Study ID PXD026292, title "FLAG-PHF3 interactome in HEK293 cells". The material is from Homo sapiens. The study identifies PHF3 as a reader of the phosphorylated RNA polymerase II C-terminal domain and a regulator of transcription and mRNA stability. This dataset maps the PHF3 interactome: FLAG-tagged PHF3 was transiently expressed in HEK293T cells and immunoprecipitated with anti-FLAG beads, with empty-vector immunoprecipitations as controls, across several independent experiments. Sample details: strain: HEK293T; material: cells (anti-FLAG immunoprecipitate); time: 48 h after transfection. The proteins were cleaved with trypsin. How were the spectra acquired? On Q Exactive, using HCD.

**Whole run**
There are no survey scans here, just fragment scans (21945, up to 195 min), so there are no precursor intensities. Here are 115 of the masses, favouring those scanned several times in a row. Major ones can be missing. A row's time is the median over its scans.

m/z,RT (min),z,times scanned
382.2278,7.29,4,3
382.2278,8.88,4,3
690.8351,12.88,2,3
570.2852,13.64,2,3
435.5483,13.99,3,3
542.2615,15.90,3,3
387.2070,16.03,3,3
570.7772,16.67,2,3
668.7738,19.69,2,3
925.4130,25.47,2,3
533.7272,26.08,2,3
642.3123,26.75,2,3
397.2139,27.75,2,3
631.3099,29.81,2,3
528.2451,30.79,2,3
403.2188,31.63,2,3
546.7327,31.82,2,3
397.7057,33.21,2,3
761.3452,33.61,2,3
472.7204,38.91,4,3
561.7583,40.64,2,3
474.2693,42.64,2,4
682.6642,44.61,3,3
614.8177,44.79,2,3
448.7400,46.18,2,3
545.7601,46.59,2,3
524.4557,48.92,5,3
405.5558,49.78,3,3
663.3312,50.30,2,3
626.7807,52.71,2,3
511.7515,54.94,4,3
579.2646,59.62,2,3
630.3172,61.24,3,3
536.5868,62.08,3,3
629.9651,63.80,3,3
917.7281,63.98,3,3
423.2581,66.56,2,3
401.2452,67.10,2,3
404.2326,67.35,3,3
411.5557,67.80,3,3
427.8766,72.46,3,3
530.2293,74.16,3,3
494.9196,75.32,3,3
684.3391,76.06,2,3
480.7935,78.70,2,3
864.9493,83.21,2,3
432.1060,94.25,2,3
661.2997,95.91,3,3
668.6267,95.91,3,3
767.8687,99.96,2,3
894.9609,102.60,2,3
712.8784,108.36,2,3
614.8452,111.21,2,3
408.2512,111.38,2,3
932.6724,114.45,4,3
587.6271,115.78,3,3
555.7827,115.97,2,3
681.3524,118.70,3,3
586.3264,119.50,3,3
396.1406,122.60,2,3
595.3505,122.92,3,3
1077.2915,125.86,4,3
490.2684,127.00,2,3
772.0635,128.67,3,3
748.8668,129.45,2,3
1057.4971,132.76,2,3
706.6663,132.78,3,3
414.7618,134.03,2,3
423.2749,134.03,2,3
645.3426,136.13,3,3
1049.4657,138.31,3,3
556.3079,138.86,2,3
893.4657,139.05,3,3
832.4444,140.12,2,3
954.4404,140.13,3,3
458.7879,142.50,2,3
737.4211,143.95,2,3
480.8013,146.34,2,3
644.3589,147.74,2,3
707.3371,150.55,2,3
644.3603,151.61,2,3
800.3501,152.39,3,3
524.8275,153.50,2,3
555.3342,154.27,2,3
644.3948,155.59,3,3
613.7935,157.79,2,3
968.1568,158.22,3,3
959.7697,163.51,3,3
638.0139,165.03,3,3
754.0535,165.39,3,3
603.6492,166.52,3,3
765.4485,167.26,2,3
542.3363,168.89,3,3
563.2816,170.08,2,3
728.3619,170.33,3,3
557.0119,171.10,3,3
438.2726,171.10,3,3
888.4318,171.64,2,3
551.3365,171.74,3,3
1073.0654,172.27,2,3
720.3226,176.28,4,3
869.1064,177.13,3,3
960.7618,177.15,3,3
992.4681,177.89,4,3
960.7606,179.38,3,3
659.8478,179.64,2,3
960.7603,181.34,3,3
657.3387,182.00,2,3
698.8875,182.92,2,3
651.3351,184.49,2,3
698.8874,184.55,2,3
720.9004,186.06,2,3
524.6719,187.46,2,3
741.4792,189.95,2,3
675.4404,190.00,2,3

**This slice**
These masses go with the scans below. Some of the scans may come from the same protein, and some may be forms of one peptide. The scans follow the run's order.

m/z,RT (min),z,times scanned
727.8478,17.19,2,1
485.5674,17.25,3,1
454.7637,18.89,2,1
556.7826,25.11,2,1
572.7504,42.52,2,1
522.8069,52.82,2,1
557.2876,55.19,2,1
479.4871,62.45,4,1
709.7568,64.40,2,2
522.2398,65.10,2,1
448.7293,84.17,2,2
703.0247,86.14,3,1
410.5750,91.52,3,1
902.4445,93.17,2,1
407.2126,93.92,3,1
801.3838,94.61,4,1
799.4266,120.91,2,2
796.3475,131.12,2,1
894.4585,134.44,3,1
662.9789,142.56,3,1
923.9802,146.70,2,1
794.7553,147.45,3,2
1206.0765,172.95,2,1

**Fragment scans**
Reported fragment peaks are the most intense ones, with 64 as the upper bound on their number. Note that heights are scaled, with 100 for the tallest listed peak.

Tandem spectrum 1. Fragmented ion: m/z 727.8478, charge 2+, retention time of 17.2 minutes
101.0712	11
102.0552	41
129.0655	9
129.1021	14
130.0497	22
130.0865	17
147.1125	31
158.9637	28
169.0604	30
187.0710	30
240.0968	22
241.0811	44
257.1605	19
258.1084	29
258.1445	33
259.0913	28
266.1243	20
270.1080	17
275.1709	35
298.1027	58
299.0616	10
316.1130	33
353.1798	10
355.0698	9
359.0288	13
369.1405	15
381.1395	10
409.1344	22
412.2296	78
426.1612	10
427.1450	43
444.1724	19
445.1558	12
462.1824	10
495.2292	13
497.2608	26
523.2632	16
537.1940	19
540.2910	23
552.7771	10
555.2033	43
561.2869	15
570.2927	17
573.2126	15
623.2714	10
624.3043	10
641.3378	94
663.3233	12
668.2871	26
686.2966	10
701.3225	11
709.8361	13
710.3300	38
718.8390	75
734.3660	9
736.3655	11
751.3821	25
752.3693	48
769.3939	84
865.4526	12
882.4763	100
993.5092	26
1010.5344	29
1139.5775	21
Assignments: 101.0712 = immonium Q, 102.0552 = a1, 129.1021 = y1-18, 130.0865 = y1-17, 147.1125 = y1, 169.0604 = b2-18, 187.0710 = b2, 240.0968 = EQ-18 internal, 241.0811 = EE-18 internal, 257.1605 = y2-18, 258.1084 = EQ internal, 258.1445 = y2-17, 259.0913 = EE internal, 266.1243 = QH internal, 275.1709 = y2, 298.1027 = b3-18, 316.1130 = b3, 412.2296 = y3, 427.1450 = b4-18, 444.1724 = GEEQ internal, 445.1558 = b4, 495.2292 = QTQH internal, 497.2608 = y8-17^2+, 523.2632 = y4-17, 540.2910 = y4, 555.2033 = b5-18, 561.2869 = y9-18^2+, 570.2927 = y9^2+, 573.2126 = b5, 624.3043 = y5-17, 641.3378 = y5, 663.3233 = y11^2+, 668.2871 = b6-18, 686.2966 = b6, 718.8390 = precursor-18^2+, 751.3821 = y6-18, 752.3693 = y6-17, 769.3939 = y6, 865.4526 = y7-17, 882.4763 = y7, 993.5092 = y8-17, 1010.5344 = y8, 1139.5775 = y9
Best hit: EGEEQLQTQHQK
Est. probability: 99%
Alternatives: n/a
Source protein: DNA-directed RNA polymerase II subunit RPB2 (POLR2B, P30876)

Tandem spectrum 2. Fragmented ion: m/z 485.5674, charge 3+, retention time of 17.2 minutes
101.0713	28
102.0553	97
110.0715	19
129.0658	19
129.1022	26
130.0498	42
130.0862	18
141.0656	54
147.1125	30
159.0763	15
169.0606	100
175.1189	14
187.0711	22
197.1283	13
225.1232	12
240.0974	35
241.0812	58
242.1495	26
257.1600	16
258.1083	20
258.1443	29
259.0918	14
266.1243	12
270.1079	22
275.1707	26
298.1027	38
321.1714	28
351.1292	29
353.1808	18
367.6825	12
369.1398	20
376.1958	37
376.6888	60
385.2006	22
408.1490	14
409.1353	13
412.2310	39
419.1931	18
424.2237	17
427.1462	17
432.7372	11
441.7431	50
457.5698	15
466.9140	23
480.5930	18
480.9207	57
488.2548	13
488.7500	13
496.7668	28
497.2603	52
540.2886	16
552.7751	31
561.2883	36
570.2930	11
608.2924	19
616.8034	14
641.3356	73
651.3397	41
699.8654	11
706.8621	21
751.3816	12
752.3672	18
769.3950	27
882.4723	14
The same neutral mass as scan 1, at another charge and at about the same time. Shared peaks include scan 1's y1, y2, y3, y4, y5, y6, y7 and y9^2+.
Assignments: 101.0713 = immonium Q, 102.0553 = a1, 110.0715 = immonium H, 129.1022 = y1-18, 130.0862 = y1-17, 147.1125 = y1, 159.0763 = a2, 169.0606 = b2-18, 187.0711 = b2, 240.0974 = EQ-18 internal, 241.0812 = EE-18 internal, 242.1495 = QL internal, 257.1600 = y2-18, 258.1083 = EQ internal, 258.1443 = y2-17, 259.0918 = EE internal, 266.1243 = QH internal, 275.1707 = y2, 298.1027 = b3-18, 321.1714 = y5^2+, 376.1958 = y6-18^2+, 376.6888 = y6-17^2+, 385.2006 = y6^2+, 412.2310 = y3, 427.1462 = b4-18, 432.7372 = y7-18^2+, 441.7431 = y7^2+, 496.7668 = y8-18^2+, 497.2603 = y8-17^2+, 540.2886 = y4, 561.2883 = y9-18^2+, 570.2930 = y9^2+, 641.3356 = y5, 751.3816 = y6-18, 752.3672 = y6-17, 769.3950 = y6, 882.4723 = y7
Best hit: EGEEQLQTQHQK
Est. probability: 99%
Alternatives: n/a
Source protein: DNA-directed RNA polymerase II subunit RPB2 (POLR2B, P30876)

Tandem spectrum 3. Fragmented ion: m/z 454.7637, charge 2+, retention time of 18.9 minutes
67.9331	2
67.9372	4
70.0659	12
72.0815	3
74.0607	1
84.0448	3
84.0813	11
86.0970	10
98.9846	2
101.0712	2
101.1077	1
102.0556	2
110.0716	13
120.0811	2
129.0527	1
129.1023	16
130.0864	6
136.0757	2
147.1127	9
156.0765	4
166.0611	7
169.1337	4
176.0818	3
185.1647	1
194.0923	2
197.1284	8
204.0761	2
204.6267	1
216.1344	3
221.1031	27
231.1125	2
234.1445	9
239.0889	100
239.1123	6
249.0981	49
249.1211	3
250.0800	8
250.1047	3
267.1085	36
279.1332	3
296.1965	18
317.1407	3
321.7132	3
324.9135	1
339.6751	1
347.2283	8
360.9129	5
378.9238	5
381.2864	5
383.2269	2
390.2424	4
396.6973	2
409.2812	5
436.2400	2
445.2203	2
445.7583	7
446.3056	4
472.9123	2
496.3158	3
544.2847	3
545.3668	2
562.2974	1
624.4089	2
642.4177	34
Assignments: 70.0659 = immonium P, 72.0815 = immonium V, 84.0448 = immonium E-18, 84.0813 = immonium K-17, 86.0970 = immonium L/I, 101.1077 = immonium K, 102.0556 = a1, 110.0716 = immonium H, 129.1023 = y1-18, 130.0864 = y1-17, 147.1127 = y1, 169.1337 = PV-28 internal, 197.1284 = PV internal, 216.1344 = y2-18, 234.1445 = y2, 239.1123 = a2, 249.0981 = b2-18, 267.1085 = b2, 296.1965 = PVV internal, 321.7132 = y6^2+, 347.2283 = y3, 390.2424 = y7^2+, 409.2812 = PVVI internal, 445.2203 = b4-18, 445.7583 = precursor-18^2+, 496.3158 = PVVIS internal, 544.2847 = b5-18, 545.3668 = y5, 562.2974 = b5, 624.4089 = y6-18, 642.4177 = y6
Best hit: EHPVVISK
Est. probability: 99%
Alternatives: n/a
Source protein: Multifunctional protein CAD (CAD, P27708)

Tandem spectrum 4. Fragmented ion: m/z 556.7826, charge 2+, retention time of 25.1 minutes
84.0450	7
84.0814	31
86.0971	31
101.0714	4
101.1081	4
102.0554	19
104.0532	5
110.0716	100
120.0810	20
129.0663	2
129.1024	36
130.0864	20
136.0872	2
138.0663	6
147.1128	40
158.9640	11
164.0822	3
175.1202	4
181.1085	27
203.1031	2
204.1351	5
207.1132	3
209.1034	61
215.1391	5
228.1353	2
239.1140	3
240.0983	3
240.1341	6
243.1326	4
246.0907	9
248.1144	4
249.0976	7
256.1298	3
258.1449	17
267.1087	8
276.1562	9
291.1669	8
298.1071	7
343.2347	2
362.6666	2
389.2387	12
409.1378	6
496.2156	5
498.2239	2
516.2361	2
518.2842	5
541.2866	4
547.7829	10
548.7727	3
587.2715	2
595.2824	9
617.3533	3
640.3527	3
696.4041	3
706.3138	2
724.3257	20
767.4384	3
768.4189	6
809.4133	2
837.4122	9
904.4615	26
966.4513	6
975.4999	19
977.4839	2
Assignments: 84.0450 = immonium E-18, 84.0814 = immonium K-17, 86.0971 = immonium L/I, 101.0714 = AG-28 internal, 101.1081 = immonium K, 102.0554 = immonium E, 110.0716 = immonium H, 129.0663 = AG internal, 129.1024 = y1-18, 130.0864 = y1-17, 147.1128 = y1, 181.1085 = a2, 209.1034 = b2, 215.1391 = EL-28 internal, 243.1326 = EL internal, 248.1144 = b3-18, 258.1449 = y2-18, 276.1562 = y2, 362.6666 = b7^2+, 389.2387 = y3, 496.2156 = b5, 518.2842 = y4, 547.7829 = precursor-18^2+, 595.2824 = b6, 617.3533 = y5, 706.3138 = b7-18, 724.3257 = b7, 809.4133 = a8, 837.4122 = b8, 904.4615 = y8, 966.4513 = b9, 975.4999 = y9
Best hit: HAGTEVELEK
Est. probability: 99%
Alternatives: n/a
Source protein: E3 ubiquitin-protein ligase RBBP6 (RBBP6, Q7Z6E9)

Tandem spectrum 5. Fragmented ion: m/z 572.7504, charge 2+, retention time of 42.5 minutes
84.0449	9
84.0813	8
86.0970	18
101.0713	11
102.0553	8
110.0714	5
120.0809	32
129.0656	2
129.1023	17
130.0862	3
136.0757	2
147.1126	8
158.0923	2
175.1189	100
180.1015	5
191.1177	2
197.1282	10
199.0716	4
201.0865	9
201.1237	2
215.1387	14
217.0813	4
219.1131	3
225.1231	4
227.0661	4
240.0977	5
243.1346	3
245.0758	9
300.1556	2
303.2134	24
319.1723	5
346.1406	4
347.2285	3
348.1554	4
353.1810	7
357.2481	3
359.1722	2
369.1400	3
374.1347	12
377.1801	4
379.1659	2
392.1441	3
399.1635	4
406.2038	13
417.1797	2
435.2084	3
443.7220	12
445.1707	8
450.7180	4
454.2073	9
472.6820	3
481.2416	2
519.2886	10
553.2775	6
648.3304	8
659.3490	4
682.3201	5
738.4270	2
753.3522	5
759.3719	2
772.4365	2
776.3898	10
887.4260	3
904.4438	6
Assignments: 84.0449 = immonium E-18, 84.0813 = immonium K-17, 102.0553 = a1, 120.0809 = immonium F, 158.0923 = y1-17, 175.1189 = y1, 191.1177 = FA-28 internal, 201.0865 = AE internal, 217.0813 = a2, 219.1131 = FA internal, 227.0661 = b2-18, 245.0758 = b2, 300.1556 = AEV internal, 303.2134 = y2, 348.1554 = FAE internal, 374.1347 = b3-18, 377.1801 = y6^2+, 379.1659 = VC(triox)K internal, 392.1441 = b3, 445.1707 = b4-18, 450.7180 = y7^2+, 454.2073 = y3, 553.2775 = y4, 682.3201 = y5, 753.3522 = y6
Best hit: EDFAEVC(triox)KR
Est. probability: 90%
Alternatives: n/a
Source protein: Multiple myeloma tumor-associated protein 2 (MMTAG2, Q9BU76)

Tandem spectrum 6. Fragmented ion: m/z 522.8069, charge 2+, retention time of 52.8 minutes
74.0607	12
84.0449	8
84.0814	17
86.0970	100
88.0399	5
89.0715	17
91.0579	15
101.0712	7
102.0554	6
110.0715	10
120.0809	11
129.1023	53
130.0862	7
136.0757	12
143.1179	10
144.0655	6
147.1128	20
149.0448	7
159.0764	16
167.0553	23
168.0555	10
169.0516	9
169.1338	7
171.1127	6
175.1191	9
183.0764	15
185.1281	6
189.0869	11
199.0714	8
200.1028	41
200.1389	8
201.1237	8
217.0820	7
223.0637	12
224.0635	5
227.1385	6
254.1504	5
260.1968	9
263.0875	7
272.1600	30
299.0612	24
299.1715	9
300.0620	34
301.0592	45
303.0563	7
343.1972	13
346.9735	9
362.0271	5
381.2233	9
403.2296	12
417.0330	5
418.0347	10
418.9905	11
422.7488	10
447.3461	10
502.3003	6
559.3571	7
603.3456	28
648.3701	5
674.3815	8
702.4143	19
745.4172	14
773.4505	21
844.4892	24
Assignments: 74.0607 = a1, 84.0449 = immonium Q-17, 84.0814 = immonium K-17, 86.0970 = immonium L/I, 101.0712 = immonium Q, 129.1023 = y1-18, 130.0862 = y1-17, 147.1128 = y1, 159.0764 = b2, 200.1389 = y2-18, 201.1237 = y2-17, 254.1504 = b3-18, 272.1600 = b3, 343.1972 = b4, 403.2296 = y4, 502.3003 = y5, 603.3456 = y6, 702.4143 = y7, 773.4505 = y8
Best hit: TGLAVTVGQAK
Est. probability: 99%
Alternatives: n/a
Source protein: Treacle protein (TCOF1, Q13428)

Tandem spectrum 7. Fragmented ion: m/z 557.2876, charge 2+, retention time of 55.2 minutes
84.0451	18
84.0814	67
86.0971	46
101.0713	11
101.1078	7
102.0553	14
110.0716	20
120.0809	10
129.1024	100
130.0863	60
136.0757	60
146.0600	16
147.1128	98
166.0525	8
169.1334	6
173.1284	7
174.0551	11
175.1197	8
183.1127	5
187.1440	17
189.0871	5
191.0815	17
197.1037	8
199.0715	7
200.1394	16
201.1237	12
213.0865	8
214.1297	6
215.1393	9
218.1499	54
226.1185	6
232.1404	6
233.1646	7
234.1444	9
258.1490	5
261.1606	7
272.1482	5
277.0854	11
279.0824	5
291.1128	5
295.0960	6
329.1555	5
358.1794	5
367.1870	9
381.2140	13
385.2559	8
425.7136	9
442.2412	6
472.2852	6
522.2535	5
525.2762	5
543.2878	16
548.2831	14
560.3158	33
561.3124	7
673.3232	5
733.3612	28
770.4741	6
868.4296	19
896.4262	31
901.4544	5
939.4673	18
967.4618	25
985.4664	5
Assignments: 84.0814 = immonium K-17, 86.0971 = immonium L/I, 101.1078 = immonium K, 129.1024 = y1-18, 130.0863 = y1-17, 136.0757 = immonium Y, 147.1128 = y1, 187.1440 = LT-28 internal, 197.1037 = b2-17, 200.1394 = y2-18, 201.1237 = y2-17, 214.1297 = b2, 215.1393 = LT internal, 218.1499 = y2, 272.1482 = b5^2+, 329.1555 = b3, 358.1794 = b6-18^2+, 367.1870 = b6^2+, 381.2140 = y3, 442.2412 = b4, 525.2762 = b5-18, 543.2878 = b5, 548.2831 = precursor-18^2+, 733.3612 = b6, 868.4296 = a7, 896.4262 = b7, 939.4673 = a8, 967.4618 = b8
Best hit: GRDLTW(kyn)YAK
Est. probability: 90%
Alternatives: n/a
Source protein: Multiple myeloma tumor-associated protein 2 (MMTAG2, Q9BU76)

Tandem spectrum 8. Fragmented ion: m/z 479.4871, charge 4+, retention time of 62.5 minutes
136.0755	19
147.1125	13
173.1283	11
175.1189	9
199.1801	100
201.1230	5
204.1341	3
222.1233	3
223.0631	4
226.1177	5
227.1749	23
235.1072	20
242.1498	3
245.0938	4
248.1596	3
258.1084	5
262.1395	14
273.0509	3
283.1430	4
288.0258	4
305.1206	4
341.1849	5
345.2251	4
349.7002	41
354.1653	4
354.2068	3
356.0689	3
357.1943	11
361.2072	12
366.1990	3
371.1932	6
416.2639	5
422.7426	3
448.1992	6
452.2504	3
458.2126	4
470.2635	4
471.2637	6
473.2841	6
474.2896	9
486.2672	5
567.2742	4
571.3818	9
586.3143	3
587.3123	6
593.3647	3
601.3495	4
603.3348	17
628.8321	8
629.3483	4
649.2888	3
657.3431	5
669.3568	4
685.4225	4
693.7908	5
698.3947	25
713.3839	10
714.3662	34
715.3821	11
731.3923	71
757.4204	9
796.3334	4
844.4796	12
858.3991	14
Assignments: 175.1189 = y1, 345.2251 = y3, 416.2639 = y4, 628.8321 = y11^2+, 657.3431 = y12^2+, 693.7908 = b13^2+
Best hit: GRAPC(mmts)AGPSREEELAAVR
Est. probability: 90%
Alternatives: n/a
Source protein: Multiple myeloma tumor-associated protein 2 (MMTAG2, Q9BU76)
Probably co-isolated: LIQEIVDK, charge 2, m/z 479.28; its peaks: 147.1125 = y1, 227.1749 = b2, 262.1395 = y2, 361.2072 = y3, 474.2896 = y4, 603.3348 = y5, 731.3923 = y6, 844.4796 = y7

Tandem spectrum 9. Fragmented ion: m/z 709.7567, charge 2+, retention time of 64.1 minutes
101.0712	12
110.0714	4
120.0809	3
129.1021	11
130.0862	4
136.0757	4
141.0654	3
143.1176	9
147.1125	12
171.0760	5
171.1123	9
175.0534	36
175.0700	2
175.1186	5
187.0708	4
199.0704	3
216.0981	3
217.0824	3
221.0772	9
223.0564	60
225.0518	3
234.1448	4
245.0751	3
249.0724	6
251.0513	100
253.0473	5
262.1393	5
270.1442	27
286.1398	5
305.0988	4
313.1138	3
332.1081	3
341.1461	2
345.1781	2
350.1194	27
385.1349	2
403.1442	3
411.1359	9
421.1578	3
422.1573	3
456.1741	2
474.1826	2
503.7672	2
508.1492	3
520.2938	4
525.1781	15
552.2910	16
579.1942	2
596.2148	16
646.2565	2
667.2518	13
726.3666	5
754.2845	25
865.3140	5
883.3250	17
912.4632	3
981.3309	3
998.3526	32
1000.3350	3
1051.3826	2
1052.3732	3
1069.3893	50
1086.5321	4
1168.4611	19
Assignments: none
Best hit: none found

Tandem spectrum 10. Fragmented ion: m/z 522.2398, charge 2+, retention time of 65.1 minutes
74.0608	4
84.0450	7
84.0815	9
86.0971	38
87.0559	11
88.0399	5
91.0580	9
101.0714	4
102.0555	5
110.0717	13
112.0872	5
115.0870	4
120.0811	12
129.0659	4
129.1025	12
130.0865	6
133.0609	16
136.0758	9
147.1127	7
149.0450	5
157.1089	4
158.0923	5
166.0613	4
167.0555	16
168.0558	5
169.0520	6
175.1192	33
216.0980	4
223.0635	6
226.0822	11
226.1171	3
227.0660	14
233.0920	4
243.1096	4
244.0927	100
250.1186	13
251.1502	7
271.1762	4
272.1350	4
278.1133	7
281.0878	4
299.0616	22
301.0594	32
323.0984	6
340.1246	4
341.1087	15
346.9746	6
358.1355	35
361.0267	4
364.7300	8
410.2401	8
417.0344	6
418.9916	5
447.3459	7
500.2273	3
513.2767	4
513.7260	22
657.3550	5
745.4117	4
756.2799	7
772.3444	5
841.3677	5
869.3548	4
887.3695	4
Assignments: 74.0608 = immonium T, 86.0971 = immonium L/I, 88.0399 = immonium D, 112.0872 = immonium R-17, 120.0811 = immonium F, 157.1089 = y1-18, 158.0923 = y1-17, 175.1192 = y1, 271.1762 = y2-17, 272.1350 = b2, 513.7260 = precursor-17^2+, 756.2799 = b6, 772.3444 = y6, 841.3677 = a7, 869.3548 = b7, 887.3695 = y7
Best hit: RDC(mmts)STFLR
Est. probability: 98%
Alternatives: n/a
Source protein: DNA-directed RNA polymerase II subunit RPB2 (POLR2B, P30876)

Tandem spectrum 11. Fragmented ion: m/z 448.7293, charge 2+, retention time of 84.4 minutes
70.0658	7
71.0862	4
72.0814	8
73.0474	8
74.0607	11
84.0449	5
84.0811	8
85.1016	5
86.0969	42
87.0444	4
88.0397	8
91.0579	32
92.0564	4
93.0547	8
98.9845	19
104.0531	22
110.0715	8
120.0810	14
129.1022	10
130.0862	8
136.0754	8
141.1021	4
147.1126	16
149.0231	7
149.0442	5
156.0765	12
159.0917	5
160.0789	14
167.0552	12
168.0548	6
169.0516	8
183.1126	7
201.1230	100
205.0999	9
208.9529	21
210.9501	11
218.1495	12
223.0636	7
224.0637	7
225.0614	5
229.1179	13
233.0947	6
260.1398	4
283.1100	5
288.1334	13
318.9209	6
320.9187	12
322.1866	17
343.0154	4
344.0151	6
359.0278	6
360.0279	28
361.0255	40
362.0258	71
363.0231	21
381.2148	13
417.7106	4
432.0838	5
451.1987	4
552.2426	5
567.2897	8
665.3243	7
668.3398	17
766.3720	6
Relative to scan 7, the neutral mass is about 217.12 Da lighter. Recurring here: scan 7's y1, y2 and y3.
Assignments: 74.0607 = immonium T, 84.0811 = immonium K-17, 86.0969 = immonium L/I, 88.0397 = a1, 129.1022 = y1-18, 130.0862 = y1-17, 136.0754 = immonium Y, 147.1126 = y1, 159.0917 = immonium W, 201.1230 = a2, 218.1495 = y2, 229.1179 = b2, 381.2148 = y3, 451.1987 = TWY internal, 567.2897 = y4, 668.3398 = y5
Best hit: DLTWYAK
Est. probability: 99%
Alternatives: n/a
Source protein: Multiple myeloma tumor-associated protein 2 (MMTAG2, Q9BU76)

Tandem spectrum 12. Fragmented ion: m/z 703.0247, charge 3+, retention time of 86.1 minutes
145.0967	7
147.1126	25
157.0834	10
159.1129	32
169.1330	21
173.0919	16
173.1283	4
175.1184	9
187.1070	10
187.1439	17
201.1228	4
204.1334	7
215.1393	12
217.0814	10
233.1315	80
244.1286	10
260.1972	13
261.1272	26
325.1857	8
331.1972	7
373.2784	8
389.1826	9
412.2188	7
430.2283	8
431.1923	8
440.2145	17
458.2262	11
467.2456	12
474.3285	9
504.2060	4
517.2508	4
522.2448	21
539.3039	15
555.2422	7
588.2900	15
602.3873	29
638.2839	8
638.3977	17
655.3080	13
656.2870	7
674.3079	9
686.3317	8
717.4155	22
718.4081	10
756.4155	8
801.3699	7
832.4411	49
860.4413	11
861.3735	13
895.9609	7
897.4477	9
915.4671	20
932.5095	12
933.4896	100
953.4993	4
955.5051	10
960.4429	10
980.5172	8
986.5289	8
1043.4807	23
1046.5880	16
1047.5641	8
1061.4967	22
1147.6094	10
Assignments: 145.0967 = AT-28 internal, 147.1126 = y1, 173.0919 = AT internal, 173.1283 = VT-28 internal, 187.1439 = y3^2+, 201.1228 = VT internal, 215.1393 = TI internal, 217.0814 = TN(deam) internal, 233.1315 = a2, 260.1972 = y2, 261.1272 = b2, 325.1857 = b3-64, 373.2784 = y3, 389.1826 = b3, 431.1923 = b8^2+, 440.2145 = b4-64, 467.2456 = y9^2+, 474.3285 = y4, 504.2060 = b4, 522.2448 = b10-18^2+, 602.3873 = y6, 717.4155 = y7, 832.4411 = y8, 861.3735 = b8, 915.4671 = y9-18, 933.4896 = y9, 960.4429 = b9, 980.5172 = y19^2+, 1043.4807 = b10-18, 1061.4967 = b10, 1147.6094 = y11
Best hit: M(ox)IQDGKGDVTITN(deam)DGATILK
Est. probability: 99%
Alternatives: n/a
Source protein: T-complex protein 1 subunit delta (CCT4, P50991)

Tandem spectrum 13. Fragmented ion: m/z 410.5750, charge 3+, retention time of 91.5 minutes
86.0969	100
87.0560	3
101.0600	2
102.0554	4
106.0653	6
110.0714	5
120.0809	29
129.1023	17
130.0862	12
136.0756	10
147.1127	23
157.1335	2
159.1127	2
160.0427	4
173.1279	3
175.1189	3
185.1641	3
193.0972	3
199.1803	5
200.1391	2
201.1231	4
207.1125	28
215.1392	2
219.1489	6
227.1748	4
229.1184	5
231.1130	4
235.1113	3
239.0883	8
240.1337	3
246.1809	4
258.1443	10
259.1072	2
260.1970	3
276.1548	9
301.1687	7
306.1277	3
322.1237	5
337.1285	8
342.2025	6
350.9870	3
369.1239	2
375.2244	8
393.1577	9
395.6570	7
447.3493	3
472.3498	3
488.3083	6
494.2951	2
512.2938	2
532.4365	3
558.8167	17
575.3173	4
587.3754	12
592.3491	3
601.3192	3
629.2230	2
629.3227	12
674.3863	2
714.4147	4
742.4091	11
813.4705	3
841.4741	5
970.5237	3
Assignments: 86.0969 = immonium L/I, 102.0554 = immonium E, 129.1023 = y1-18, 130.0862 = y1-17, 147.1127 = y1, 199.1803 = LL-28 internal, 201.1231 = VE-28 internal, 227.1748 = LL internal, 229.1184 = VE internal, 258.1443 = y2-18, 276.1548 = y2, 342.2025 = IVE internal, 375.2244 = y3, 488.3083 = y4, 558.8167 = y9^2+, 629.3227 = b5, 714.4147 = a6, 742.4091 = b6
Best hit: IC(mmts)RPLLIVEK
Est. probability: 99%
Alternatives: n/a
Source protein: DNA-directed RNA polymerase II subunit RPB2 (POLR2B, P30876)

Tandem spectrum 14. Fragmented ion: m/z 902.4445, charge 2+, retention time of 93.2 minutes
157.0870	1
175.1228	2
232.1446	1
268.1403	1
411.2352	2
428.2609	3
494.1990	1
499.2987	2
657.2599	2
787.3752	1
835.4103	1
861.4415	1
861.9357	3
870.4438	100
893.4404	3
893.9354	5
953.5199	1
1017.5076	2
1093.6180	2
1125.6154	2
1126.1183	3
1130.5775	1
Assignments: 232.1446 = y2, 268.1403 = b2, 411.2352 = y4-17, 428.2609 = y4, 494.1990 = b4-17, 499.2987 = y5, 657.2599 = b5-17, 787.3752 = b6, 870.4438 = precursor-64^2+, 893.4404 = precursor-18^2+, 893.9354 = precursor-17^2+, 953.5199 = y10-64, 1017.5076 = y10, 1130.5775 = y11
Best hit: (pyro)-QRENYLGNSLM(ox)APVGR
Est. probability: 90%
Alternatives: n/a
Source protein: Multiple myeloma tumor-associated protein 2 (MMTAG2, Q9BU76)

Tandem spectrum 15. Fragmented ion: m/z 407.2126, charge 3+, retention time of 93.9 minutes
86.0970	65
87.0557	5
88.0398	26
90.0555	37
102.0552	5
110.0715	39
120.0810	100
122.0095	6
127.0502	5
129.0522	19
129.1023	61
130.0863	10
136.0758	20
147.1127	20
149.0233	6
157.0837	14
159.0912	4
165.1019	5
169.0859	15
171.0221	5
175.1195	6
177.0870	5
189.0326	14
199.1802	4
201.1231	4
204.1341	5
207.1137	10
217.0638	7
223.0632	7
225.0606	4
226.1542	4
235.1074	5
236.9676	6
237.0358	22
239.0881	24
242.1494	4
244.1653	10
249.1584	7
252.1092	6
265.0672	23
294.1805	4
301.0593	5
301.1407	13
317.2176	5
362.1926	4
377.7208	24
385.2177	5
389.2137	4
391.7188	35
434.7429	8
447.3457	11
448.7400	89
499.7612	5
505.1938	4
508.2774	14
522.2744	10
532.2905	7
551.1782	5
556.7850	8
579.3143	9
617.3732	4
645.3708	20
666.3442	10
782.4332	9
Assignments: 86.0970 = immonium L/I, 87.0557 = immonium N, 88.0398 = immonium D, 90.0555 = y1, 110.0715 = immonium H, 120.0810 = immonium F, 177.0870 = y2, 207.1137 = FS-28 internal, 235.1074 = FS internal, 252.1092 = HN internal, 385.2177 = b3, 391.7188 = b6^2+, 448.7400 = b7^2+, 522.2744 = b8^2+, 532.2905 = b4, 556.7850 = b9-18^2+, 617.3732 = a5, 645.3708 = b5, 782.4332 = b6
Best hit: LRDFLHNFSA
Est. probability: 99%
Alternatives: n/a
Source protein: Lysophospholipase D GDPD1 (GDPD1, Q8N9F7)

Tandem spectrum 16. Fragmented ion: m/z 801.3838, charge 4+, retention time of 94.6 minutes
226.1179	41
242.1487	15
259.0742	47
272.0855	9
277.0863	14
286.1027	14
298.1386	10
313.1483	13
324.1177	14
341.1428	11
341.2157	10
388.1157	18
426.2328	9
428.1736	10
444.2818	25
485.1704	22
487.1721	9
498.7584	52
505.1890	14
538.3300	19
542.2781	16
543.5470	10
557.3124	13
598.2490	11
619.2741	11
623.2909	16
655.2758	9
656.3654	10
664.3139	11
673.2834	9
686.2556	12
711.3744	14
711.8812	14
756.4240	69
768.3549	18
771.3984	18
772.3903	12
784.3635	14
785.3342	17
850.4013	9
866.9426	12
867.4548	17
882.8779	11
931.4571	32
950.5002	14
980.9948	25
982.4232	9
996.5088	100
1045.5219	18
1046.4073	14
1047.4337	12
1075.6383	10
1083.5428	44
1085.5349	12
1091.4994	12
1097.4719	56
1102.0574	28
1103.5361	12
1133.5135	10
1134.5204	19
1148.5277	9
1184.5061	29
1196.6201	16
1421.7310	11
Assignments: none
Best hit: no reliable match

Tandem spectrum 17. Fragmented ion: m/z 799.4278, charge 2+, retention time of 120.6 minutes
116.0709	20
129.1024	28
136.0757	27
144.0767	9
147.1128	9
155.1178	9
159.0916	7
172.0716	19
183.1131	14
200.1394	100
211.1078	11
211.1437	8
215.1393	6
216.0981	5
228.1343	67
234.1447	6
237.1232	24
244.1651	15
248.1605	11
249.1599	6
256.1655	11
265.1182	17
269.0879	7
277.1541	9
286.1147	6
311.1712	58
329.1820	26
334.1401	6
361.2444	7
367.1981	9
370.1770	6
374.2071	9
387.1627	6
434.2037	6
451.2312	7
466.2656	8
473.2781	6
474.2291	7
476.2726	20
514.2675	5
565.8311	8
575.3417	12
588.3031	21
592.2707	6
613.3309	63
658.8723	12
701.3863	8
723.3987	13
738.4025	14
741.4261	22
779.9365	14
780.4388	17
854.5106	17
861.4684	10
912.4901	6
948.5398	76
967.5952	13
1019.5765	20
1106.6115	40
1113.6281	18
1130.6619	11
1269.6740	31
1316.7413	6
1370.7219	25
Assignments: 129.1024 = y1-18, 136.0757 = immonium Y, 147.1128 = y1, 200.1394 = a2, 211.1078 = b2-17, 211.1437 = PL internal, 215.1393 = LT internal, 228.1343 = b2, 237.1232 = TY-28 internal, 248.1605 = y2, 249.1599 = LY-28 internal, 265.1182 = TY internal, 277.1541 = LY internal, 311.1712 = b3-18, 329.1820 = b3, 361.2444 = y3, 374.2071 = PLY internal, 466.2656 = y8-17^2+, 473.2781 = PLYV internal, 476.2726 = y4, 575.3417 = y5, 588.3031 = PLYVD internal, 701.3863 = PLYVDI internal, 738.4025 = y6, 948.5398 = y8, 1019.5765 = y9, 1106.6115 = y10, 1269.6740 = y11, 1370.7219 = y12
Best hit: NLTYSAPLYVDITK
Est. probability: 99%
Alternatives: n/a
Source protein: DNA-directed RNA polymerase II subunit RPB2 (POLR2B, P30876)

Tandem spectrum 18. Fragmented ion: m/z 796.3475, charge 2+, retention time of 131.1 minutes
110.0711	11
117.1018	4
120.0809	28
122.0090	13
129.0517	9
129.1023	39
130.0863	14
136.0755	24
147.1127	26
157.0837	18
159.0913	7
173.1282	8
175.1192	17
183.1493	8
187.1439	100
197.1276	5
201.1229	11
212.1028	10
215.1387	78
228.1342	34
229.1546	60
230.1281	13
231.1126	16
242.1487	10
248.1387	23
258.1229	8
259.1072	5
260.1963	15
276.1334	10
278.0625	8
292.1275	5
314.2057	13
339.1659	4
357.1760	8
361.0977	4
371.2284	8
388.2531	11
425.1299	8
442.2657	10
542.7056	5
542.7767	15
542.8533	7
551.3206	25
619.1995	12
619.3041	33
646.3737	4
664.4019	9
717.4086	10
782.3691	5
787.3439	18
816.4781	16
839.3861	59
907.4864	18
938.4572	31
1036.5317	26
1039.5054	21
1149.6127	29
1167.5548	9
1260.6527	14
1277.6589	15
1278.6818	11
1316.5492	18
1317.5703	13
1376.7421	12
Assignments: 120.0809 = immonium F, 136.0755 = immonium Y, 175.1192 = y1, 248.1387 = a2, 258.1229 = b2-18, 259.1072 = b2-17, 276.1334 = b2, 425.1299 = b3, 619.3041 = y5, 782.3691 = y6, 787.3439 = precursor-18^2+, 839.3861 = y7, 938.4572 = y8, 1039.5054 = y9, 1167.5548 = y10, 1316.5492 = y11
Best hit: QFC(mmts)QTVGYPC(mmts)VVR
Est. probability: 99%
Alternatives: n/a
Source protein: Multifunctional protein CAD (CAD, P27708)

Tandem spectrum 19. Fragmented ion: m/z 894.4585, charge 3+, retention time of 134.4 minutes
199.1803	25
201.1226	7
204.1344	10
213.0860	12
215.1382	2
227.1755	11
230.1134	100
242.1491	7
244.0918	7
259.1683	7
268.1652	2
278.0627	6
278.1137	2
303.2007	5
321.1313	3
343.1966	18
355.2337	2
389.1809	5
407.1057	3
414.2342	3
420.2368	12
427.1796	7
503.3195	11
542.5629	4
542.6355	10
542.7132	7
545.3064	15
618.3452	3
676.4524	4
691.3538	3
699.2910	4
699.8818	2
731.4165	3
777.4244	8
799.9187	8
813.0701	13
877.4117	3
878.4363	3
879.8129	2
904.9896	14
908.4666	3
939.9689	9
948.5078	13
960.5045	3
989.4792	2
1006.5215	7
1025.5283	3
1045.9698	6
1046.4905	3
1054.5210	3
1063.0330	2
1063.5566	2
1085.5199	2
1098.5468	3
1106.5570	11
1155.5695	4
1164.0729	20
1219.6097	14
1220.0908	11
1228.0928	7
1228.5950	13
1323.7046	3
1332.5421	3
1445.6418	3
Assignments: 199.1803 = a2, 204.1344 = y2, 227.1755 = b2, 303.2007 = y3, 355.2337 = b3, 503.3195 = y5, 618.3452 = y6, 699.8818 = y13^2+, 799.9187 = y15^2+, 904.9896 = y17^2+, 948.5078 = y18^2+, 1054.5210 = y20-17^2+, 1063.0330 = y20^2+, 1106.5570 = y21^2+, 1155.5695 = y22-17^2+, 1164.0729 = y22^2+, 1228.0928 = y23^2+, 1228.5950 = y23^2+ isotope
Best hit: ILQDSNDSPLAEREPGEVIDSLVGK
Est. probability: 99%
Alternatives: n/a
Source protein: Spindlin-3 (SPIN3, Q5JUX0)

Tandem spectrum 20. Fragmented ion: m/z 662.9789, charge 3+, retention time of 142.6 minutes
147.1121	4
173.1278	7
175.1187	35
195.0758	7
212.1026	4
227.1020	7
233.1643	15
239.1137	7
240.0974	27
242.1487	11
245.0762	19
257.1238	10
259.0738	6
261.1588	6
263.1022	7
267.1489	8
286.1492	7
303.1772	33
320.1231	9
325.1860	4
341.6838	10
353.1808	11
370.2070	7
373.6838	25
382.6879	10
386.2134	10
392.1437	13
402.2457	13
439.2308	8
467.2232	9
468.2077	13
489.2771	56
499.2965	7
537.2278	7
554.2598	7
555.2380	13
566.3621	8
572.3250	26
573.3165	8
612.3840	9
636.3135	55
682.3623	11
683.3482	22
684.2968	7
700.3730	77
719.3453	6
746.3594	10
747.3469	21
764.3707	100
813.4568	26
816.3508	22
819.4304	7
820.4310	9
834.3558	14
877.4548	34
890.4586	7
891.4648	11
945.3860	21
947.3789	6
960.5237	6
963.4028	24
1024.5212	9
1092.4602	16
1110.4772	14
Assignments: 175.1187 = y1, 233.1643 = FI-28 internal, 239.1137 = b2-18, 240.0974 = b2-17, 242.1487 = QL internal, 245.0762 = DE internal, 257.1238 = b2, 261.1588 = FI internal, 263.1022 = FD internal, 286.1492 = y2-17, 303.1772 = y2, 353.1808 = b3-17, 370.2070 = b3, 373.6838 = y6-18^2+, 382.6879 = y6^2+, 392.1437 = FDE internal, 402.2457 = y3, 439.2308 = y7^2+, 467.2232 = b4-18, 468.2077 = b4-17, 489.2771 = y4, 554.2598 = b5-18, 555.2380 = b5-17, 636.3135 = y5, 700.3730 = y6-64, 746.3594 = y6-18, 747.3469 = y6-17, 764.3707 = y6, 813.4568 = y7-64, 816.3508 = b7-18, 834.3558 = b7, 877.4548 = y7, 945.3860 = b8-18, 960.5237 = y8-64, 963.4028 = b8, 1024.5212 = y8, 1092.4602 = b9-18, 1110.4772 = b9
Best hit: QQLDSFDEFIQM(ox)SVQR
Est. probability: 99%
Alternatives: n/a
Source protein: DNA-directed RNA polymerase II subunit RPB2 (POLR2B, P30876)

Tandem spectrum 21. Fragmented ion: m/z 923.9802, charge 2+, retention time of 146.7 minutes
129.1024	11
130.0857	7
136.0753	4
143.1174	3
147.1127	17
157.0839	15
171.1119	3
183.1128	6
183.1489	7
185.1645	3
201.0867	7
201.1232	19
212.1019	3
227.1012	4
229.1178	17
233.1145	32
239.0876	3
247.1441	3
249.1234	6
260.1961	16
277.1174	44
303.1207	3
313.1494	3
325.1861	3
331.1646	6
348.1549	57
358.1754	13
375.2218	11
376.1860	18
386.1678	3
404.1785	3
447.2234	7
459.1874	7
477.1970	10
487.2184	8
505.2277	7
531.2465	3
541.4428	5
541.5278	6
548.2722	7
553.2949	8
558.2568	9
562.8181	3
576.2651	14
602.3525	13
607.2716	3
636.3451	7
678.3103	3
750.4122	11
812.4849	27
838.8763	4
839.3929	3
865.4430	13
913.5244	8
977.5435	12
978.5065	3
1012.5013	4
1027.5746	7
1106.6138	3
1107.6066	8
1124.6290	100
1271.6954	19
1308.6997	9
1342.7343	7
Assignments: 129.1024 = y1-18, 130.0857 = y1-17, 147.1127 = y1, 201.0867 = EA internal, 201.1232 = a2, 212.1019 = PN internal, 229.1178 = b2, 247.1441 = VF internal, 249.1234 = FE-28 internal, 260.1961 = y2, 277.1174 = FE internal, 313.1494 = PNT internal, 325.1861 = PIN internal, 348.1549 = FEA internal, 358.1754 = b3-18, 375.2218 = y3, 376.1860 = b3, 447.2234 = VFEA internal, 487.2184 = b4-18, 505.2277 = b4, 548.2722 = a5, 553.2949 = PINID internal, 558.2568 = b5-18, 562.8181 = y10^2+, 576.2651 = b5, 602.3525 = y5, 812.4849 = y7, 913.5244 = y8, 1027.5746 = y9, 1106.6138 = y10-18, 1107.6066 = y10-17, 1124.6290 = y10, 1271.6954 = y11, 1342.7343 = y12
Best hit: EVFEAFPNTPINIDIK
Est. probability: 99%
Alternatives: n/a
Source protein: Lysophospholipase D GDPD1 (GDPD1, Q8N9F7)

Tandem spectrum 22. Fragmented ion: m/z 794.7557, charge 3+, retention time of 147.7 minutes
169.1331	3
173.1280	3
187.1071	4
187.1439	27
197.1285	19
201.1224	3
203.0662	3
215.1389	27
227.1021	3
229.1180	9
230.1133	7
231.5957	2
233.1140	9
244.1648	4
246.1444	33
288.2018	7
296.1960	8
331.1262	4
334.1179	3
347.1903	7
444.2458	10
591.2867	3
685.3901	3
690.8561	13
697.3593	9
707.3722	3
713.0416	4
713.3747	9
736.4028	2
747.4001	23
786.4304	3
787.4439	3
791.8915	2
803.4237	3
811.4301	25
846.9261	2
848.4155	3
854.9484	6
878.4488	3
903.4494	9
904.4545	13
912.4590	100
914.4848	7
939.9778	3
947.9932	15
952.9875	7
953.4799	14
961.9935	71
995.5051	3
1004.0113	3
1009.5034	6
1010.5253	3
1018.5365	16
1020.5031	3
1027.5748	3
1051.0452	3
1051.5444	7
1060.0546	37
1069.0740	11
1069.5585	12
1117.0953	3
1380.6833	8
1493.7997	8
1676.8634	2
Assignments: 173.1280 = LS-28 internal, 187.1439 = LT-28 internal, 197.1285 = LT-18 internal, 201.1224 = LS internal, 203.0662 = SD internal, 215.1389 = LT internal, 229.1180 = y2-17, 230.1133 = QT internal, 246.1444 = y2, 331.1262 = QSD internal, 347.1903 = y3, 444.2458 = b4, 685.3901 = b6, 690.8561 = b12^2+, 747.4001 = b13^2+, 786.4304 = b7, 811.4301 = b14^2+, 854.9484 = b15^2+, 903.4494 = b16-18^2+, 904.4545 = y16-18^2+, 912.4590 = b16^2+, 914.4848 = b8, 952.9875 = b17-18^2+, 953.4799 = b17-17^2+, 961.9935 = b17^2+, 1018.5365 = b18^2+, 1027.5748 = b9, 1060.0546 = b19-18^2+, 1069.0740 = b19^2+, 1117.0953 = b20-17^2+, 1493.7997 = b13
Best hit: KLSDLQTQLSHEIQSDVLTIN
Est. probability: 99%
Alternatives: n/a
Source protein: DNA-directed RNA polymerase II subunit RPB3 (POLR2C, P19387)

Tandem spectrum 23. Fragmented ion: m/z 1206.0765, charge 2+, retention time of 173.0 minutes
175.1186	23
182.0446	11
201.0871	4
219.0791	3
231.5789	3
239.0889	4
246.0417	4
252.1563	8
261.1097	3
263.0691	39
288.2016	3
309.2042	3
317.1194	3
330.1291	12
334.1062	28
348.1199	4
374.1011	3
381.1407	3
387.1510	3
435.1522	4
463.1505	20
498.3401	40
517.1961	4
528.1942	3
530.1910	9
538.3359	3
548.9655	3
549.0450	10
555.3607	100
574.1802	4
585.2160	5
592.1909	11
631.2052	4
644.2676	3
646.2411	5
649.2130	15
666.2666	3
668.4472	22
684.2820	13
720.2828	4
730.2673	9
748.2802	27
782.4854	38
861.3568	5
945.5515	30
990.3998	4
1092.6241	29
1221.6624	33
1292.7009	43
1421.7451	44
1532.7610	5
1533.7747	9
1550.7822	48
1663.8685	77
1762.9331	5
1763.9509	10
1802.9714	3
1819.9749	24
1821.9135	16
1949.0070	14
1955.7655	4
Assignments: 175.1186 = y1, 201.0871 = AE internal, 219.0791 = M(ox)A internal, 263.0691 = b2, 288.2016 = y2, 330.1291 = AEE internal, 334.1062 = b3, 348.1199 = M(ox)AE internal, 387.1510 = AEEG internal, 435.1522 = a4, 463.1505 = b4, 498.3401 = y4, 528.1942 = b5-64, 538.3359 = y5-17, 555.3607 = y5, 574.1802 = b5-18, 585.2160 = b6-64, 592.1909 = b5, 631.2052 = b6-18, 649.2130 = b6, 668.4472 = y6, 684.2820 = b7-64, 720.2828 = a7, 730.2673 = b7-18, 748.2802 = b7, 782.4854 = y7, 861.3568 = b8, 945.5515 = y8, 990.3998 = b9, 1092.6241 = y9, 1221.6624 = y10, 1292.7009 = y11, 1421.7451 = y12, 1532.7610 = y13-18, 1550.7822 = y13, 1663.8685 = y14, 1762.9331 = y15, 1763.9509 = y15 isotope, 1819.9749 = y16, 1949.0070 = y17
Best hit: DM(ox)AEEGVLEEAEFYNIGPLIR
Est. probability: 99%
Alternatives: n/a
Source protein: BTB/POZ domain-containing protein KCTD17 (KCTD17, Q8N5Z5)

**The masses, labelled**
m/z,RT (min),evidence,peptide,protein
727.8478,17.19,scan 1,EGEEQLQTQHQK,POLR2B
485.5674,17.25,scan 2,EGEEQLQTQHQK,POLR2B
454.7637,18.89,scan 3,EHPVVISK,CAD
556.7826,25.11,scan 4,HAGTEVELEK,RBBP6
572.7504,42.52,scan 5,EDFAEVC(triox)KR,MMTAG2
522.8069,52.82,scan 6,TGLAVTVGQAK,TCOF1
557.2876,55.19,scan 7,GRDLTW(kyn)YAK,MMTAG2
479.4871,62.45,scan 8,GRAPC(mmts)AGPSREEELAAVR,MMTAG2
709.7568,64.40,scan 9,unknown,-
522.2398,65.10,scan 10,RDC(mmts)STFLR,POLR2B
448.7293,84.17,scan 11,DLTWYAK,MMTAG2
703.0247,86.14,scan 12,M(ox)IQDGKGDVTITN(deam)DGATILK,CCT4
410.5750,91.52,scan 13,IC(mmts)RPLLIVEK,POLR2B
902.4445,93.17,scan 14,(pyro)-QRENYLGNSLM(ox)APVGR,MMTAG2
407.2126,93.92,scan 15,LRDFLHNFSA,GDPD1
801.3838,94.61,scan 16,unknown,-
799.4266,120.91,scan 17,NLTYSAPLYVDITK,POLR2B
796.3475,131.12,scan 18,QFC(mmts)QTVGYPC(mmts)VVR,CAD
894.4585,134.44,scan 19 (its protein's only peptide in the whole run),ILQDSNDSPLAEREPGEVIDSLVGK,SPIN3 (rests on one peptide)
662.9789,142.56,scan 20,QQLDSFDEFIQM(ox)SVQR,POLR2B
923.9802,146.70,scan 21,EVFEAFPNTPINIDIK,GDPD1
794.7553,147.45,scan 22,KLSDLQTQLSHEIQSDVLTIN,POLR2C
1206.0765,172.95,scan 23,DM(ox)AEEGVLEEAEFYNIGPLIR,KCTD17

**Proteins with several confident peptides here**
- Scans 1, 2, 10, 13, 17 and 20: 5 peptides of DNA-directed RNA polymerase II subunit RPB2 (POLR2B, P30876). These scans cover residues 42-57, 117-130, 135-146, 621-630 and 890-897 of its 1174 residues.
- Scans 3 and 18: 2 peptides of Multifunctional protein CAD (CAD, P27708). These scans cover residues 1076-1088 and 1120-1127 of its 2225 residues.
- Scans 5, 7, 8, 11 and 14: 5 peptides of Multiple myeloma tumor-associated protein 2 (MMTAG2, Q9BU76). These scans cover residues 26-41, 45-71 and 97-105 of its 263 residues.
- Scans 15 and 21: 2 peptides of Lysophospholipase D GDPD1 (GDPD1, Q8N9F7). These scans cover residues 138-153 and 305-314 of its 314 residues.